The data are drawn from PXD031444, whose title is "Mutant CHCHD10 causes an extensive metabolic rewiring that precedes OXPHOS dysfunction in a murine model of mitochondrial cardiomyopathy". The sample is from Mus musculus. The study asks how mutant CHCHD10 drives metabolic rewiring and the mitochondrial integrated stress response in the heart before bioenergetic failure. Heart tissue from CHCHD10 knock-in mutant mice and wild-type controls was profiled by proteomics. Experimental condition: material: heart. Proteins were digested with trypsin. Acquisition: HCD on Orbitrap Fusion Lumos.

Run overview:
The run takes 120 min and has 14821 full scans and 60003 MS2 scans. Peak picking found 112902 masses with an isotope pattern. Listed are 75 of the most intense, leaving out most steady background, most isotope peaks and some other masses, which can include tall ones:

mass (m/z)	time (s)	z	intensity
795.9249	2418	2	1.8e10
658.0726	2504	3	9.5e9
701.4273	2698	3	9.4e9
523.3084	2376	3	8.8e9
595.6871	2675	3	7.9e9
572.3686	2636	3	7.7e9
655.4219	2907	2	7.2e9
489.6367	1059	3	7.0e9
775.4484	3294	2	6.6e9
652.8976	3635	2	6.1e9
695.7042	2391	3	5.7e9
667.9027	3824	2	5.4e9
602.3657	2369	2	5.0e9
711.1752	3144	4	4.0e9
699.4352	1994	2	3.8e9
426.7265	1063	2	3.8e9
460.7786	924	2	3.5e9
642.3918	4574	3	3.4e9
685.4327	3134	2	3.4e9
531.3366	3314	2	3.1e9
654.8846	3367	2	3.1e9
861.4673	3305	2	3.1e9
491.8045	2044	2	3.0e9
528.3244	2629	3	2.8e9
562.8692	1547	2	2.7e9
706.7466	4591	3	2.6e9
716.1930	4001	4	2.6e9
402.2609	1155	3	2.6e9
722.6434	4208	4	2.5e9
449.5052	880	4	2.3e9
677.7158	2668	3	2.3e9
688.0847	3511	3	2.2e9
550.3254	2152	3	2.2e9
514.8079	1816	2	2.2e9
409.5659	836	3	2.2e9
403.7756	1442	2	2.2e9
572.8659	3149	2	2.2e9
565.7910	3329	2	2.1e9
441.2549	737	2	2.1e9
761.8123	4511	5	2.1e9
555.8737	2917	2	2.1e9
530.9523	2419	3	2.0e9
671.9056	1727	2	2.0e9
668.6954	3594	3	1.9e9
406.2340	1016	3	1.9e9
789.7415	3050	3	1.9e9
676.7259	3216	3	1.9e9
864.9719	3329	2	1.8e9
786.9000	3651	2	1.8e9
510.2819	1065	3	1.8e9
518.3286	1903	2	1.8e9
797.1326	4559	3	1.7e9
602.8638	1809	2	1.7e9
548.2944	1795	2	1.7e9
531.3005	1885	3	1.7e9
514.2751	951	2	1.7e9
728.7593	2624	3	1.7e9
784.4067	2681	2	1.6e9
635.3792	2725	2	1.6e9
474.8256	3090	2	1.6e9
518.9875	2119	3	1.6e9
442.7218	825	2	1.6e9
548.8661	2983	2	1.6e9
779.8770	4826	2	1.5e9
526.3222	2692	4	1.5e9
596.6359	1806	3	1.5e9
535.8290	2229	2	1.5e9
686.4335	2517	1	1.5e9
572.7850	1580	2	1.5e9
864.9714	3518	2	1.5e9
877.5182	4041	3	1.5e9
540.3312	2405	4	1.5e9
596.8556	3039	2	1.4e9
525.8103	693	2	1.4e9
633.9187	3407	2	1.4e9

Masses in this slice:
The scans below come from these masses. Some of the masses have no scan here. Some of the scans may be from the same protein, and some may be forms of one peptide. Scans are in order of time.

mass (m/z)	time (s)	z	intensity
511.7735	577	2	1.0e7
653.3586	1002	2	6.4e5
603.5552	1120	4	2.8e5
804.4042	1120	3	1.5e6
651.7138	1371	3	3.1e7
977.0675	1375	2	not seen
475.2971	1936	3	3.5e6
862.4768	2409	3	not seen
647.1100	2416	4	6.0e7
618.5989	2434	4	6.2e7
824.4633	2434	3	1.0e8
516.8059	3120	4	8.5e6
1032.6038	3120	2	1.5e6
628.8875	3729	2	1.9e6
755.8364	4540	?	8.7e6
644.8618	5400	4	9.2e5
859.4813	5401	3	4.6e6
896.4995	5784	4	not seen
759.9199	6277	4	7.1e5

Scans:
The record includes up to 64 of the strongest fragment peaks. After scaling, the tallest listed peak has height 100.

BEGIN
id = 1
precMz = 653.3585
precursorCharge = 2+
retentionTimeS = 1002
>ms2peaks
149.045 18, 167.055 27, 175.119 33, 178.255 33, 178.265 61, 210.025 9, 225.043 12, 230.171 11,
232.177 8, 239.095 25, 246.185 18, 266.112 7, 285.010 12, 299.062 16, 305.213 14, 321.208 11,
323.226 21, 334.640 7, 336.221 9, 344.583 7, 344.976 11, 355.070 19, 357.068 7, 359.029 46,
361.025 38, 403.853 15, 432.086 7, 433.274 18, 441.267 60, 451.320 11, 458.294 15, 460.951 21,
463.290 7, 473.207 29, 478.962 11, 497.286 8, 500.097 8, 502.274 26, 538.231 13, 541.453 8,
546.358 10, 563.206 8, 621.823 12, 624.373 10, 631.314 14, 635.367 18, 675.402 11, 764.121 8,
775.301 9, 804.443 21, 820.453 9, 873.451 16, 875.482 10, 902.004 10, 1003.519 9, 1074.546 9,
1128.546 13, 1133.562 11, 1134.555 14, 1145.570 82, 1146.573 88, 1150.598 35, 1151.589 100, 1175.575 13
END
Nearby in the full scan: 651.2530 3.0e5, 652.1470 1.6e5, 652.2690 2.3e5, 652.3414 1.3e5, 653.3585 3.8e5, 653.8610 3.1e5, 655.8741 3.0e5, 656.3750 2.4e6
Candidate sequences:
* (+304.21)-QLEEAQQR 0.90
Source protein: Myosin XVIIIb (Myo18b, E9PV66)
Fragment ions:
175.119,y1
305.213,cleaved tag
433.274,b1
502.274,y4
546.358,b2
631.314,y5
675.402,b3
804.443,b4
873.451,y7
875.482,b5

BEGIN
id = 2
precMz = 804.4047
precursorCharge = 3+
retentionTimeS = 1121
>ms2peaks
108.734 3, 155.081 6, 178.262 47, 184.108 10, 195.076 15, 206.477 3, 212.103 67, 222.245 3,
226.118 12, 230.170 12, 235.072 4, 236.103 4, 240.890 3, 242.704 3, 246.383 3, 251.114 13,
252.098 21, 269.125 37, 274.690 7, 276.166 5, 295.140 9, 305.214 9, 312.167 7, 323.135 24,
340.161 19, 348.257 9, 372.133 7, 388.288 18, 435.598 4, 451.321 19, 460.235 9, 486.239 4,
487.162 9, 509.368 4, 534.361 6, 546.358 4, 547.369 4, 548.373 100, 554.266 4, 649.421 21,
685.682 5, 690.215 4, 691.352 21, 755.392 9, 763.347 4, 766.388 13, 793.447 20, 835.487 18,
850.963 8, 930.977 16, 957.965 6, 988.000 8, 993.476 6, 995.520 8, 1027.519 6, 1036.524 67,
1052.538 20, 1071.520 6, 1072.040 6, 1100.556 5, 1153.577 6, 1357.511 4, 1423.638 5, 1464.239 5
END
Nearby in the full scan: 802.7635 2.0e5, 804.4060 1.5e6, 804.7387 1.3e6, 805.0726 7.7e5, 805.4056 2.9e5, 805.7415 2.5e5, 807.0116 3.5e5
Candidate sequences:
* NPGAPNC(+57.02)DK(+304.21)TGC(+57.02)GETPK(+304.21) 0.99
Source protein: Sarcalumenin (Srl, Q7TQ48)
Fragment ions:
155.081,internal PG
184.108,a2
195.076,b2-NH3
212.103,b2
226.118,internal PGA
251.114,b3-H2O
252.098,b3-NH3
269.125,b3
274.690,y2++
305.214,cleaved tag
312.167,a4
323.135,b4-NH3
340.161,b4
372.133,internal PNC(+57.02)
451.321,y1
487.162,internal PNC(+57.02)D
534.361,internal K(+304.21)T
548.373,y2
649.421,y3
766.388,y16+++
793.447,y9++
835.487,y5
850.963,y10++
930.977,y11++
988.000,y12++
995.520,y6
1027.519,y13-H2O++
1036.524,y13++
1052.538,y7
1072.040,y14++
1100.556,y15++
1153.577,y8

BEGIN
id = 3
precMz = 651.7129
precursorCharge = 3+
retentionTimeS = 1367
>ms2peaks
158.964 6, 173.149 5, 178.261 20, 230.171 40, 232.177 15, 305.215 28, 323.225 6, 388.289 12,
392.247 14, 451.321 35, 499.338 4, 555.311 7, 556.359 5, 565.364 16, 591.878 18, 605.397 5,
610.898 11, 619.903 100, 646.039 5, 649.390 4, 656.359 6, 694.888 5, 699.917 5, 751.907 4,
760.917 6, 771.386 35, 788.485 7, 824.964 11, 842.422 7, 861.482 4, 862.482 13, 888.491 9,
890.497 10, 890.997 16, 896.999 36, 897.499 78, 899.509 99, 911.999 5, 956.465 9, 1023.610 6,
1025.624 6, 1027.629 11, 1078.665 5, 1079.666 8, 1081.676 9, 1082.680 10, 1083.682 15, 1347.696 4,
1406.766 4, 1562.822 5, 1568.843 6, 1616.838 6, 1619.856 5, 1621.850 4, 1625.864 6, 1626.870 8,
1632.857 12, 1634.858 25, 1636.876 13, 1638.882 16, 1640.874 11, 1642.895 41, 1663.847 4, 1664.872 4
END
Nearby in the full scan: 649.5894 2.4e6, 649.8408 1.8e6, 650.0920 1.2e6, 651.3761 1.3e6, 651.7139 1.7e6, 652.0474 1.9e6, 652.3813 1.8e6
Candidate sequences:
* (+304.21)-SYTDANK(+304.21)NK(+304.21) 0.99
Source protein: Cytochrome c, somatic (Cycs, P62897) (or a close relative)
Fragment ions:
305.215,cleaved tag
392.247,b1
451.321,y1
499.338,y3++
555.311,b2
556.359,y4++
565.364,y2
591.878,y5++
646.039,parent-NH3+++
649.390,y6++
656.359,b3
694.888,b7++
699.917,y7++
751.907,b8++
771.386,b4
842.422,b5
956.465,b6

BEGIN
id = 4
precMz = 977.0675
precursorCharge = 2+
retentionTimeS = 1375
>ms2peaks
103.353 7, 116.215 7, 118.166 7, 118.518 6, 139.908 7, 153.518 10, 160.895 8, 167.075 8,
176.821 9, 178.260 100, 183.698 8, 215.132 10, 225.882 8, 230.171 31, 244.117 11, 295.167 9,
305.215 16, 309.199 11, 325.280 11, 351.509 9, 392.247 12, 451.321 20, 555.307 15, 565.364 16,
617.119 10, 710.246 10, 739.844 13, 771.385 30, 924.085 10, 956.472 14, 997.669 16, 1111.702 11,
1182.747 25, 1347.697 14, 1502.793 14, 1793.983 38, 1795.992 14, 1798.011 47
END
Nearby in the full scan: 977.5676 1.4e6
Same neutral mass as scan 3, at another charge and at about the same time. Shared peaks include that scan's b1, b2, b4, b6, y1 and y2.
Candidate sequences:
* (+304.21)-SYTDANK(+304.21)NK(+304.21) 0.99
Source protein: Cytochrome c, somatic (Cycs, P62897) (or a close relative)
Fragment ions:
305.215,cleaved tag
392.247,b1
451.321,y1
555.307,b2
565.364,y2
771.385,b4
956.472,b6
997.669,y3
1111.702,y4
1182.747,y5

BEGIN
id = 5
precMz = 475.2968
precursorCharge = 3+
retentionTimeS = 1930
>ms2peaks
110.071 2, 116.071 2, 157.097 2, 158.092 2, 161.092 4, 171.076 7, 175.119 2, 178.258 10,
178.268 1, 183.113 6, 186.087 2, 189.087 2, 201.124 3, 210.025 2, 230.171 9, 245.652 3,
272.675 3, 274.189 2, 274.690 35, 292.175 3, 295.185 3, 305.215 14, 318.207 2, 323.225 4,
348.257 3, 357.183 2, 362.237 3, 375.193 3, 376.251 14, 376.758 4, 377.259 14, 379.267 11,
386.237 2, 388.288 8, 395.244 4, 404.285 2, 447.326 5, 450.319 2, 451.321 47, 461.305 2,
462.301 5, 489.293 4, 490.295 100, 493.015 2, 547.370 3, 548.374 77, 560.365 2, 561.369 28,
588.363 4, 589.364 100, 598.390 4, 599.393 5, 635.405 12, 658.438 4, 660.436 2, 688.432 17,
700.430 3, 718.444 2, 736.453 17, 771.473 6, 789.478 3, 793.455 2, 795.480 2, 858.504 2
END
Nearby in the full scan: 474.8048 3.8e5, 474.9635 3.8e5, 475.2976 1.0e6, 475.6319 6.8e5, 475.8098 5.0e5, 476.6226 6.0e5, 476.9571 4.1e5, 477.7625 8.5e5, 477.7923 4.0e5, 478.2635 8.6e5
Candidate sequences:
* (+304.21)-ANVVTSPK(+304.21) 0.99
Source protein: Isoform 4 of Calcium/calmodulin-dependent protein kinase type II subunit delta (Camk2d, Q6PHZ2-5) (or a close relative)
Fragment ions:
161.092,internal TS-CO
171.076,internal TS-H2O
183.113,internal VT-H2O
189.087,internal TS
201.124,internal VT
274.690,y2++
305.215,cleaved tag
318.207,y3++
348.257,a1
376.251,b1
451.321,y1
462.301,a2
490.295,b2
548.374,y2
561.369,a3
589.364,b3
635.405,y3
660.436,a4
688.432,b4
718.444,y4-H2O
736.453,y4
771.473,b5-H2O
789.478,b5
858.504,b6-H2O

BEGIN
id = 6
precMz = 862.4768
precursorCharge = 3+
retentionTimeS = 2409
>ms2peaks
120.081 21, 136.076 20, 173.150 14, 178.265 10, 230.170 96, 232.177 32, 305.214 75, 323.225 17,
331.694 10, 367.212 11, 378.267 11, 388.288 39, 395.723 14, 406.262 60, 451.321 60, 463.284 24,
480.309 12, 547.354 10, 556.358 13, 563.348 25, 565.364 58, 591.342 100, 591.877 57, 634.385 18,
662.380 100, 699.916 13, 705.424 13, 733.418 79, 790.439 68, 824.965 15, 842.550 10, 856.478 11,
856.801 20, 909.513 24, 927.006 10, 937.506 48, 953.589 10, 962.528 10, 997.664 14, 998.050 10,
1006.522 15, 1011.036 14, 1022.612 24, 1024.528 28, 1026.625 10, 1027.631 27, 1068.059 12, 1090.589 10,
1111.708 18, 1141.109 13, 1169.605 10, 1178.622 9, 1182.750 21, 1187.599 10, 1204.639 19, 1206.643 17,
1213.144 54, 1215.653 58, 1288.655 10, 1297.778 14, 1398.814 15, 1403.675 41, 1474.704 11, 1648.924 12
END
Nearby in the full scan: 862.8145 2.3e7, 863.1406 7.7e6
Relative to scan 4, the neutral mass is about 632.29 Da heavier. Shared peaks include scan 4's y1, y2, y3, y4 and y5. Shifted by that mass: that scan's b1 to 1024.528 (b8 here), b2 to 1187.599 (b9 here), b4 to 1403.675 (b11 here).
Candidate sequences:
* (+304.21)-TGQAAGFSYTDANK(+304.21)NK(+304.21) 0.99
Source protein: Cytochrome c, somatic (Cycs, P62897)
Fragment ions:
120.081,imm F
136.076,imm Y
305.214,cleaved tag
378.267,a1
406.262,b1
451.321,y1
463.284,b2
547.354,y2-H2O
556.358,y4++
563.348,a3
565.364,y2
591.342,b3
591.877,y5++
634.385,a4
662.380,b4
699.916,y7++
705.424,a5
733.418,b5
790.439,b6
824.965,y9++
856.478,parent-H2O+++
856.801,parent-NH3+++
909.513,a7
927.006,y11++
937.506,b7
962.528,y12++
997.664,y3
998.050,y13++
1006.522,b8-H2O
1011.036,b14++
1024.528,b8
1068.059,b15++
1090.589,y15++
1111.708,y4
1169.605,b9-H2O
1182.750,y5
1187.599,b9
1288.655,b10
1297.778,y6
1398.814,y7
1403.675,b11
1474.704,b12
1648.924,y9

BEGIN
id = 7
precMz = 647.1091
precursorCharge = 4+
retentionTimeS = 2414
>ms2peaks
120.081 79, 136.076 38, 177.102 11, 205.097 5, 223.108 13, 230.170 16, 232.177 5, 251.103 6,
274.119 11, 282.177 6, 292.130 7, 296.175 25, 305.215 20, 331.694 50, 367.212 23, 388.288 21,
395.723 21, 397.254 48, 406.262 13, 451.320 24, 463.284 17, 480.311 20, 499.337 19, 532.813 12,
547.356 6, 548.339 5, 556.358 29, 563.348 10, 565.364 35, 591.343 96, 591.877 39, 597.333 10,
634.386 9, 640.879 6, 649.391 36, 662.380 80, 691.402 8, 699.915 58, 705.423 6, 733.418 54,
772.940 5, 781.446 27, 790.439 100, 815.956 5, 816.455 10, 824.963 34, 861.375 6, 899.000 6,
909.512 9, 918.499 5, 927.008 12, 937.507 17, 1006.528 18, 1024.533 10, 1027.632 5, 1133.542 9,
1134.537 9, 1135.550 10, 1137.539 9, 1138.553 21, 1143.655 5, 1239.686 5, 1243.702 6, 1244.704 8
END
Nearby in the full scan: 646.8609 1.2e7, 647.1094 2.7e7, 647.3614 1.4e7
The same neutral mass as scan 6, at another charge and at about the same time. Recurring here: scan 6's b8, y1, y2, y4++, y5++, y7++, y9++ and y11++.
Candidate sequences:
* (+304.21)-TGQAAGFSYTDANK(+304.21)NK(+304.21) 0.99
Source protein: Cytochrome c, somatic (Cycs, P62897)
Fragment ions:
120.081,imm F
136.076,imm Y
177.102,internal GF-CO
205.097,internal GF
223.108,internal SY-CO
251.103,internal SY
274.119,internal GFS-H2O
292.130,internal GFS
305.215,cleaved tag
406.262,b1
451.320,y1
463.284,b2
499.337,y3++
547.356,y2-H2O
548.339,y2-NH3
556.358,y4++
563.348,a3
565.364,y2
591.343,b3
591.877,y5++
634.386,a4
640.879,y6-NH3++
649.391,y6++
662.380,b4
691.402,y7-NH3++
699.915,y7++
705.423,a5
733.418,b5
772.940,y8-NH3++
781.446,y8++
790.439,b6
815.956,y9-H2O++
816.455,y9-NH3++
824.963,y9++
909.512,a7
918.499,y11-NH3++
927.008,y11++
937.507,b7
1006.528,b8-H2O
1024.533,b8

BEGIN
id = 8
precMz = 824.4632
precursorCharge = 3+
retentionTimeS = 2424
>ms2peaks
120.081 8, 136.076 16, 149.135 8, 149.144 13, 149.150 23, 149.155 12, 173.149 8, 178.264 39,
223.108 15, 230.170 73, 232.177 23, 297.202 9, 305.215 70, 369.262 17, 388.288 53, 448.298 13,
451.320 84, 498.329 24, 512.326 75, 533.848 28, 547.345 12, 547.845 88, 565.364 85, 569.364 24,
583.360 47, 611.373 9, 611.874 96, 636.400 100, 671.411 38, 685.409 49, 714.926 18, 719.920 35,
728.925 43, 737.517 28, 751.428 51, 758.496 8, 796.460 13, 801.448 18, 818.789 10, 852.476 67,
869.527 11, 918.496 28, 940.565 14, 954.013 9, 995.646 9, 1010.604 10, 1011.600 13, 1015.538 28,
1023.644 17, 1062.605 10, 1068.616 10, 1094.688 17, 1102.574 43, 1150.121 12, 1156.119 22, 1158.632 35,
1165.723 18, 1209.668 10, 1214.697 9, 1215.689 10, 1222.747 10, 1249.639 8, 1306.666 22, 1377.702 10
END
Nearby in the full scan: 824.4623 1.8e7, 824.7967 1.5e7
Candidate sequences:
* (+304.21)-K(+304.21)TGQAAGFSYTDANK(+304.21) 0.99
Source protein: Cytochrome c, somatic (Cycs, P62897)
Fragment ions:
120.081,imm F
136.076,imm Y
305.215,cleaved tag
369.262,b1++
448.298,b3++
451.320,y1
512.326,b4++
547.845,b5++
565.364,y2
583.360,b6++
611.874,b7++
636.400,y3
685.409,b8++
719.920,b9-H2O++
728.925,b9++
737.517,b1
751.428,y4
801.448,b10-H2O++
818.789,parent-NH3+++
852.476,y5
918.496,b12++
954.013,b13++
995.646,a4
1015.538,y6
1023.644,b4
1094.688,b5
1102.574,y7
1165.723,b6
1222.747,b7
1249.639,y8
1306.666,y9
1377.702,y10

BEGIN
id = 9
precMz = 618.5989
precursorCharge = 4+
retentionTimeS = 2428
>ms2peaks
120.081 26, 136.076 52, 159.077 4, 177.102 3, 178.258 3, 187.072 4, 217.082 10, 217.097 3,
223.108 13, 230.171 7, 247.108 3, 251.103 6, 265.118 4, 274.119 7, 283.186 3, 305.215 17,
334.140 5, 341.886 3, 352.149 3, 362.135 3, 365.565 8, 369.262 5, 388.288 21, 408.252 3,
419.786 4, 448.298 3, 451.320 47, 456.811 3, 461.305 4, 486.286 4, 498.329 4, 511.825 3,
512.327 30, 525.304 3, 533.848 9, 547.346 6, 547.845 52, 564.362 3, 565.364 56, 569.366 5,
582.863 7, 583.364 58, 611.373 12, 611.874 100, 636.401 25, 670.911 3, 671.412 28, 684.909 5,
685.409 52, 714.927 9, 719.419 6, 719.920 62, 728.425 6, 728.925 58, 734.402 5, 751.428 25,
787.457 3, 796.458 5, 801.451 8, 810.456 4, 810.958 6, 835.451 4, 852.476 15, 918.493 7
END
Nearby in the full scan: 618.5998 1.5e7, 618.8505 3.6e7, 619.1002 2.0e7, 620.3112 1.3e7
The same neutral mass as scan 8, in a different charge state and at about the same time. Shared peaks include that scan's b8++, b9++, b12++, y1, y2, y3, y4 and y5.
Candidate sequences:
* (+304.21)-K(+304.21)TGQAAGFSYTDANK(+304.21) 0.99
Source protein: Cytochrome c, somatic (Cycs, P62897)
Fragment ions:
120.081,imm F
136.076,imm Y
159.077,internal TG
187.072,internal DA
217.082,internal TD
223.108,internal SY-CO
247.108,internal YT-H2O
251.103,internal SY
265.118,internal YT
283.186,y2++
305.215,cleaved tag
334.140,internal SYT-H2O
352.149,internal SYT
369.262,b1++
419.786,b2++
448.298,b3++
451.320,y1
512.327,b4++
547.845,b5++
565.364,y2
583.364,b6++
611.874,b7++
636.401,y3
685.409,b8++
719.920,b9-H2O++
728.925,b9++
734.402,y4-NH3
751.428,y4
801.451,b10-H2O++
810.456,b10++
810.958,b10++ isotope
835.451,y5-NH3
852.476,y5
918.493,b12++

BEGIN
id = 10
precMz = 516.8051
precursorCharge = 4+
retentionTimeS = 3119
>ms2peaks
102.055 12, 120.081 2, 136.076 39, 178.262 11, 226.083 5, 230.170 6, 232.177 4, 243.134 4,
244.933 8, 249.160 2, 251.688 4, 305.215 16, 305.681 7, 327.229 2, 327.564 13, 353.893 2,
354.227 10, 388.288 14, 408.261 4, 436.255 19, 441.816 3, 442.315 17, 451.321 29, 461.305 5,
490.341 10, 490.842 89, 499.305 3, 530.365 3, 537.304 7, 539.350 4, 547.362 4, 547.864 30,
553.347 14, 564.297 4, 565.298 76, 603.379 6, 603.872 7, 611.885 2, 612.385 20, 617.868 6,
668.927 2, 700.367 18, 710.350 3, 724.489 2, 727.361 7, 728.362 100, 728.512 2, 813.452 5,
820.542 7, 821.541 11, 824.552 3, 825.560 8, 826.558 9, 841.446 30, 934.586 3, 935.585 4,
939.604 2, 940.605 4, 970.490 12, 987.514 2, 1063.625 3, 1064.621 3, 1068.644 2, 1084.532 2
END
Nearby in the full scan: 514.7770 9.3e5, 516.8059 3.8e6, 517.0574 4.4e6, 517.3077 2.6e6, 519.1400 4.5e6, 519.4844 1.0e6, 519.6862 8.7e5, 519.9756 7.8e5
Candidate sequences:
* (+304.21)-MEYLENPK(+304.21)K(+304.21) 0.99
Source protein: Cytochrome c, somatic (Cycs, P62897) (or a close relative)
Fragment ions:
102.055,imm E
136.076,imm Y
243.134,internal LE
305.215,cleaved tag
327.564,y3+++
408.261,a1
436.255,b1
442.315,y2++
451.321,y1
490.842,y3++
530.365,internal PK(+304.21)
537.304,a2
539.350,y4-NH3++
547.864,y4++
565.298,b2
603.379,y5-H2O++
603.872,y5-NH3++
612.385,y5++
668.927,y6++
700.367,a3
710.350,b3-H2O
728.362,b3
813.452,a4
841.446,b4
970.490,b5
1084.532,b6

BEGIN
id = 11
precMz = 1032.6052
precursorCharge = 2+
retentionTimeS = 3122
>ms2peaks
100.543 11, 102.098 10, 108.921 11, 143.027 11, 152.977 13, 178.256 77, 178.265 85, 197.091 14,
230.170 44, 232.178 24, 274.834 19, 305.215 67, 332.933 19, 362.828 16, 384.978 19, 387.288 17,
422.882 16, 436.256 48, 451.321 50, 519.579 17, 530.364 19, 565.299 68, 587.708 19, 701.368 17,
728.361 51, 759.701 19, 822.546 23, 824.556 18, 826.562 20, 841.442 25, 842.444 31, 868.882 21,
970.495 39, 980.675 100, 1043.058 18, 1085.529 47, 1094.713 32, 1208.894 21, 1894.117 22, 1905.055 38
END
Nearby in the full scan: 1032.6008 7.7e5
The same neutral mass as scan 10, at another charge and at about the same time. Recurring here: scan 10's b1, b2, b3, b4, b5 and y1.
Candidate sequences:
* (+304.21)-MEYLENPK(+304.21)K(+304.21) 0.99
Source protein: Cytochrome c, somatic (Cycs, P62897) (or a close relative)
Fragment ions:
305.215,cleaved tag
436.256,b1
451.321,y1
565.299,b2
728.361,b3
841.442,b4
970.495,b5
980.675,y3
1094.713,y4

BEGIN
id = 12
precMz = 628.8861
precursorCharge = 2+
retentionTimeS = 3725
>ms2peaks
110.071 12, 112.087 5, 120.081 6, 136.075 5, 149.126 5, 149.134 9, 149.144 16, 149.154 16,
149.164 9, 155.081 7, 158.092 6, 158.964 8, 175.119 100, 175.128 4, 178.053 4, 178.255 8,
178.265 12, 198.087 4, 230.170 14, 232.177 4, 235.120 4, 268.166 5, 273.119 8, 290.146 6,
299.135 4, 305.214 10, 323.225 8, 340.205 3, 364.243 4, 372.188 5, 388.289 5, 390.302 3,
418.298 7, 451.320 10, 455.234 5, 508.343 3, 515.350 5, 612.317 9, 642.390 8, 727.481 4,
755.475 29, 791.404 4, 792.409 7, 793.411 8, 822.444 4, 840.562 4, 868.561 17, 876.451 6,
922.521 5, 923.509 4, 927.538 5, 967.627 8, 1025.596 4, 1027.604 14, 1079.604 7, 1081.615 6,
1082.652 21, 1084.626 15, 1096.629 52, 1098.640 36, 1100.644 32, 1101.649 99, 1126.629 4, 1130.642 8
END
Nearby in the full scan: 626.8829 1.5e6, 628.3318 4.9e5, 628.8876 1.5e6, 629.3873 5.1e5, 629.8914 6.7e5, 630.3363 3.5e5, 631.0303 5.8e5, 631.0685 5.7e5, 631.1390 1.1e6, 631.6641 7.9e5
Candidate sequences:
* (+304.21)-IH(+15.99)ALLVDR 0.75
* something else 0.25
Source protein: Sarcalumenin (Srl, Q7TQ48), if the peptide is right
Fragment ions:
110.071,imm H
112.087,imm R-NH3
158.092,y1-NH3
175.119,y1
273.119,y2-NH3
290.146,y2
305.214,cleaved tag
372.188,y3-NH3
390.302,a1
418.298,b1
642.390,b3
727.481,a4
755.475,b4
822.444,y7-NH3
840.562,a5
868.561,b5
967.627,b6
1082.652,b7

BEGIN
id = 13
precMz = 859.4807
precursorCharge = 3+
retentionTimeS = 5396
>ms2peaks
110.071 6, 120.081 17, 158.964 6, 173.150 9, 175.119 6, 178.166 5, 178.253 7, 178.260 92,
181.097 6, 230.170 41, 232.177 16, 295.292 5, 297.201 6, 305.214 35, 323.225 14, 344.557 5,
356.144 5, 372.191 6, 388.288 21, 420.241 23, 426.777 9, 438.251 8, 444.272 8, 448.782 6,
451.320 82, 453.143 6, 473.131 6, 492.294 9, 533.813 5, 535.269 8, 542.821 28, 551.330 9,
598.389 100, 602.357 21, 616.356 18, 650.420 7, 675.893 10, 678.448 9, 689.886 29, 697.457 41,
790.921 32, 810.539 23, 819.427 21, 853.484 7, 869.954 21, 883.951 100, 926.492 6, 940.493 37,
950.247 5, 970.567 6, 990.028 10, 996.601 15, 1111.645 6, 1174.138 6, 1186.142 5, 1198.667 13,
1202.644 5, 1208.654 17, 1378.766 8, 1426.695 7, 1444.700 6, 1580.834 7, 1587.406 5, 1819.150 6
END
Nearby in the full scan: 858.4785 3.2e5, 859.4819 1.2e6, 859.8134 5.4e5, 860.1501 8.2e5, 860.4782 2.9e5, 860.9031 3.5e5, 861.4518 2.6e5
Candidate sequences:
* (+304.21)-DK(+304.21)MTFFSDGELVFK(+304.21) 0.99
Source protein: Sarcalumenin (Srl, Q7TQ48)
Fragment ions:
120.081,imm F
305.214,cleaved tag
420.241,b1
426.777,b2++
451.320,y1
492.294,b3++
533.813,b4-H2O++
542.821,b4++
598.389,y2
616.356,b5++
689.886,b6++
697.457,y3
790.921,b8++
810.539,y4
819.427,b9++
853.484,parent-H2O+++
883.951,b10++
940.493,b11++
990.028,b12++
996.601,y6
1111.645,y7
1198.667,y8
1378.766,b6
1580.834,b8

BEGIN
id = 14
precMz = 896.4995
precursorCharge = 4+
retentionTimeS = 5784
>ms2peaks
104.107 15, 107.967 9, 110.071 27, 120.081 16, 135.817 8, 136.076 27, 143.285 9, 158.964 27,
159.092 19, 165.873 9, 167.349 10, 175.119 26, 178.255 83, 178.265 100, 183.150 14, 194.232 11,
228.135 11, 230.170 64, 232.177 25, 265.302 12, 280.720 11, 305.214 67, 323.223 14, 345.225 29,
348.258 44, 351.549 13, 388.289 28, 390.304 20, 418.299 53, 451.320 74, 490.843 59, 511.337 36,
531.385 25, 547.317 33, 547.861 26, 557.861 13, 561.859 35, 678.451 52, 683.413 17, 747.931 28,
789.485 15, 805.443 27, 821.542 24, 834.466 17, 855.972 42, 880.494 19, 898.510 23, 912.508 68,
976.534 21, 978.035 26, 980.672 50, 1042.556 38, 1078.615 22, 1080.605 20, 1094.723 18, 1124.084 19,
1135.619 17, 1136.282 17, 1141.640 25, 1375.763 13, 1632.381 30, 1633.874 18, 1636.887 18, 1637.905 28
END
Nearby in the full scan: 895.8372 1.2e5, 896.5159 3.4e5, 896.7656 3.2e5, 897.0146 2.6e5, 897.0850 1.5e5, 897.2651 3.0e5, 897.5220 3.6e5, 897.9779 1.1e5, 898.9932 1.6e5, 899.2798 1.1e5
Compared with scan 11, this peptide measures about 1518.77 Da heavier. Recurring here: scan 11's y1, y3 and y4.
Candidate sequences:
* (+304.21)-NK(+304.21)GITWGEDTLMEYLENPK(+304.21)K(+304.21) 0.90
Source protein: Cytochrome c, somatic (Cycs, P62897)
Fragment ions:
136.076,imm Y
159.092,imm W
305.214,cleaved tag
451.320,y1
490.843,y3++
511.337,b4++
547.861,y4++
561.859,b5++
683.413,b7++
747.931,b8++
805.443,b9++
855.972,b10++
880.494,y9++
912.508,b11++
978.035,b12++
980.672,y3
1042.556,b13++
1094.723,y4
1124.084,b14++

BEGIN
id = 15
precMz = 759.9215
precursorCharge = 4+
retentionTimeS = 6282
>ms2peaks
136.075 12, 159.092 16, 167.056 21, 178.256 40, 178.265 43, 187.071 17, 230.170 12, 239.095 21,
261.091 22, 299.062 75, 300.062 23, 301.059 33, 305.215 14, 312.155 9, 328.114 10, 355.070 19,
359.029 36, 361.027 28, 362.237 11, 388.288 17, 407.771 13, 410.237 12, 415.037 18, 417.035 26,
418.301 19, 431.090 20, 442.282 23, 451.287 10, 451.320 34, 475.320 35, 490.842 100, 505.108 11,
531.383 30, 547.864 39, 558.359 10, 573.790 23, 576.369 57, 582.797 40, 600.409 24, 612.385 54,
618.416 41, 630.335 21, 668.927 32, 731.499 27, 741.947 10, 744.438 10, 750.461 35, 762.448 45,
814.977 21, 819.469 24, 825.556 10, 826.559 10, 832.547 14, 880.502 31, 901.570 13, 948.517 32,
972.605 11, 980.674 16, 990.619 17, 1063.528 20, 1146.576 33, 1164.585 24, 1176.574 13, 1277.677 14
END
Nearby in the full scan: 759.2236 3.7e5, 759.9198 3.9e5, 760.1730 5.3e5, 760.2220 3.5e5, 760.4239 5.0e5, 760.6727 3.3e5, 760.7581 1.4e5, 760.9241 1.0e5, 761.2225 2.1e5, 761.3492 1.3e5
Against scan 14, the neutral mass is about 546.31 Da lighter. The peaks in common include that scan's y1, y3, y3++, y4++ and y9++.
Candidate sequences:
* (+304.21)-GITWGEDTLMEYLENPK(+304.21)K(+304.21) 0.99
Source protein: Cytochrome c, somatic (Cycs, P62897)
Fragment ions:
136.075,imm Y
159.092,imm W
187.071,internal GE
261.091,internal ME
305.215,cleaved tag
362.237,b1
451.320,y1
475.320,b2
490.842,y3++
547.864,y4++
558.359,b3-H2O
576.369,b3
612.385,y5++
668.927,y6++
741.947,y7-NH3++
744.438,b4-H2O
750.461,y7++
762.448,b4
814.977,y8++
819.469,b5
880.502,y9++
948.517,b6
980.674,y3
1063.528,b7
1146.576,b8-H2O
1164.585,b8
1277.677,b9

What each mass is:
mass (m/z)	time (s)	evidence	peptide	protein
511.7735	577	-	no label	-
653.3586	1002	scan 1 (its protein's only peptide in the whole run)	(+304.21)-QLEEAQQR	Myo18b (rests on one peptide)
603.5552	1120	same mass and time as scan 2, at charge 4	NPGAPNC(+57.02)DK(+304.21)TGC(+57.02)GETPK(+304.21)	Srl
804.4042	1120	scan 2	NPGAPNC(+57.02)DK(+304.21)TGC(+57.02)GETPK(+304.21)	Srl
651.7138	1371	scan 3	(+304.21)-SYTDANK(+304.21)NK(+304.21)	Cycs (or a close relative)
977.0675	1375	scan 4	(+304.21)-SYTDANK(+304.21)NK(+304.21)	Cycs (or a close relative)
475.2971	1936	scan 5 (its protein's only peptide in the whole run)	(+304.21)-ANVVTSPK(+304.21)	Camk2d (or a close relative) (rests on one peptide)
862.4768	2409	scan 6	(+304.21)-TGQAAGFSYTDANK(+304.21)NK(+304.21)	Cycs
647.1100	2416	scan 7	(+304.21)-TGQAAGFSYTDANK(+304.21)NK(+304.21)	Cycs
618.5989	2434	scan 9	(+304.21)-K(+304.21)TGQAAGFSYTDANK(+304.21)	Cycs
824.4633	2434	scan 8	(+304.21)-K(+304.21)TGQAAGFSYTDANK(+304.21)	Cycs
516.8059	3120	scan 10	(+304.21)-MEYLENPK(+304.21)K(+304.21)	Cycs (or a close relative)
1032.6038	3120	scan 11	(+304.21)-MEYLENPK(+304.21)K(+304.21)	Cycs (or a close relative)
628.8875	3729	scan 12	(+304.21)-IH(+15.99)ALLVDR (uncertain)	Srl, if the peptide is right
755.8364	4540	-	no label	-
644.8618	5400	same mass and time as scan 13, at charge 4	(+304.21)-DK(+304.21)MTFFSDGELVFK(+304.21)	Srl
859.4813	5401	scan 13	(+304.21)-DK(+304.21)MTFFSDGELVFK(+304.21)	Srl
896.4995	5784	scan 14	(+304.21)-NK(+304.21)GITWGEDTLMEYLENPK(+304.21)K(+304.21)	Cycs
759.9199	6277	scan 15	(+304.21)-GITWGEDTLMEYLENPK(+304.21)K(+304.21)	Cycs

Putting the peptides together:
- Scans 2 and 13: 2 peptides of Sarcalumenin (Srl, Q7TQ48). These scans cover residues 355-368 and 450-466 of its 472 residues. Scan 12 may belong here too.
- Scans 3, 4, 6, 7, 8, 9, 10, 11, 14 and 15: 6 peptides of Cytochrome c, somatic (Cycs, P62897). These scans cover residues 40-74 of its 105 residues. 2 of the peptides could also come from a close relative.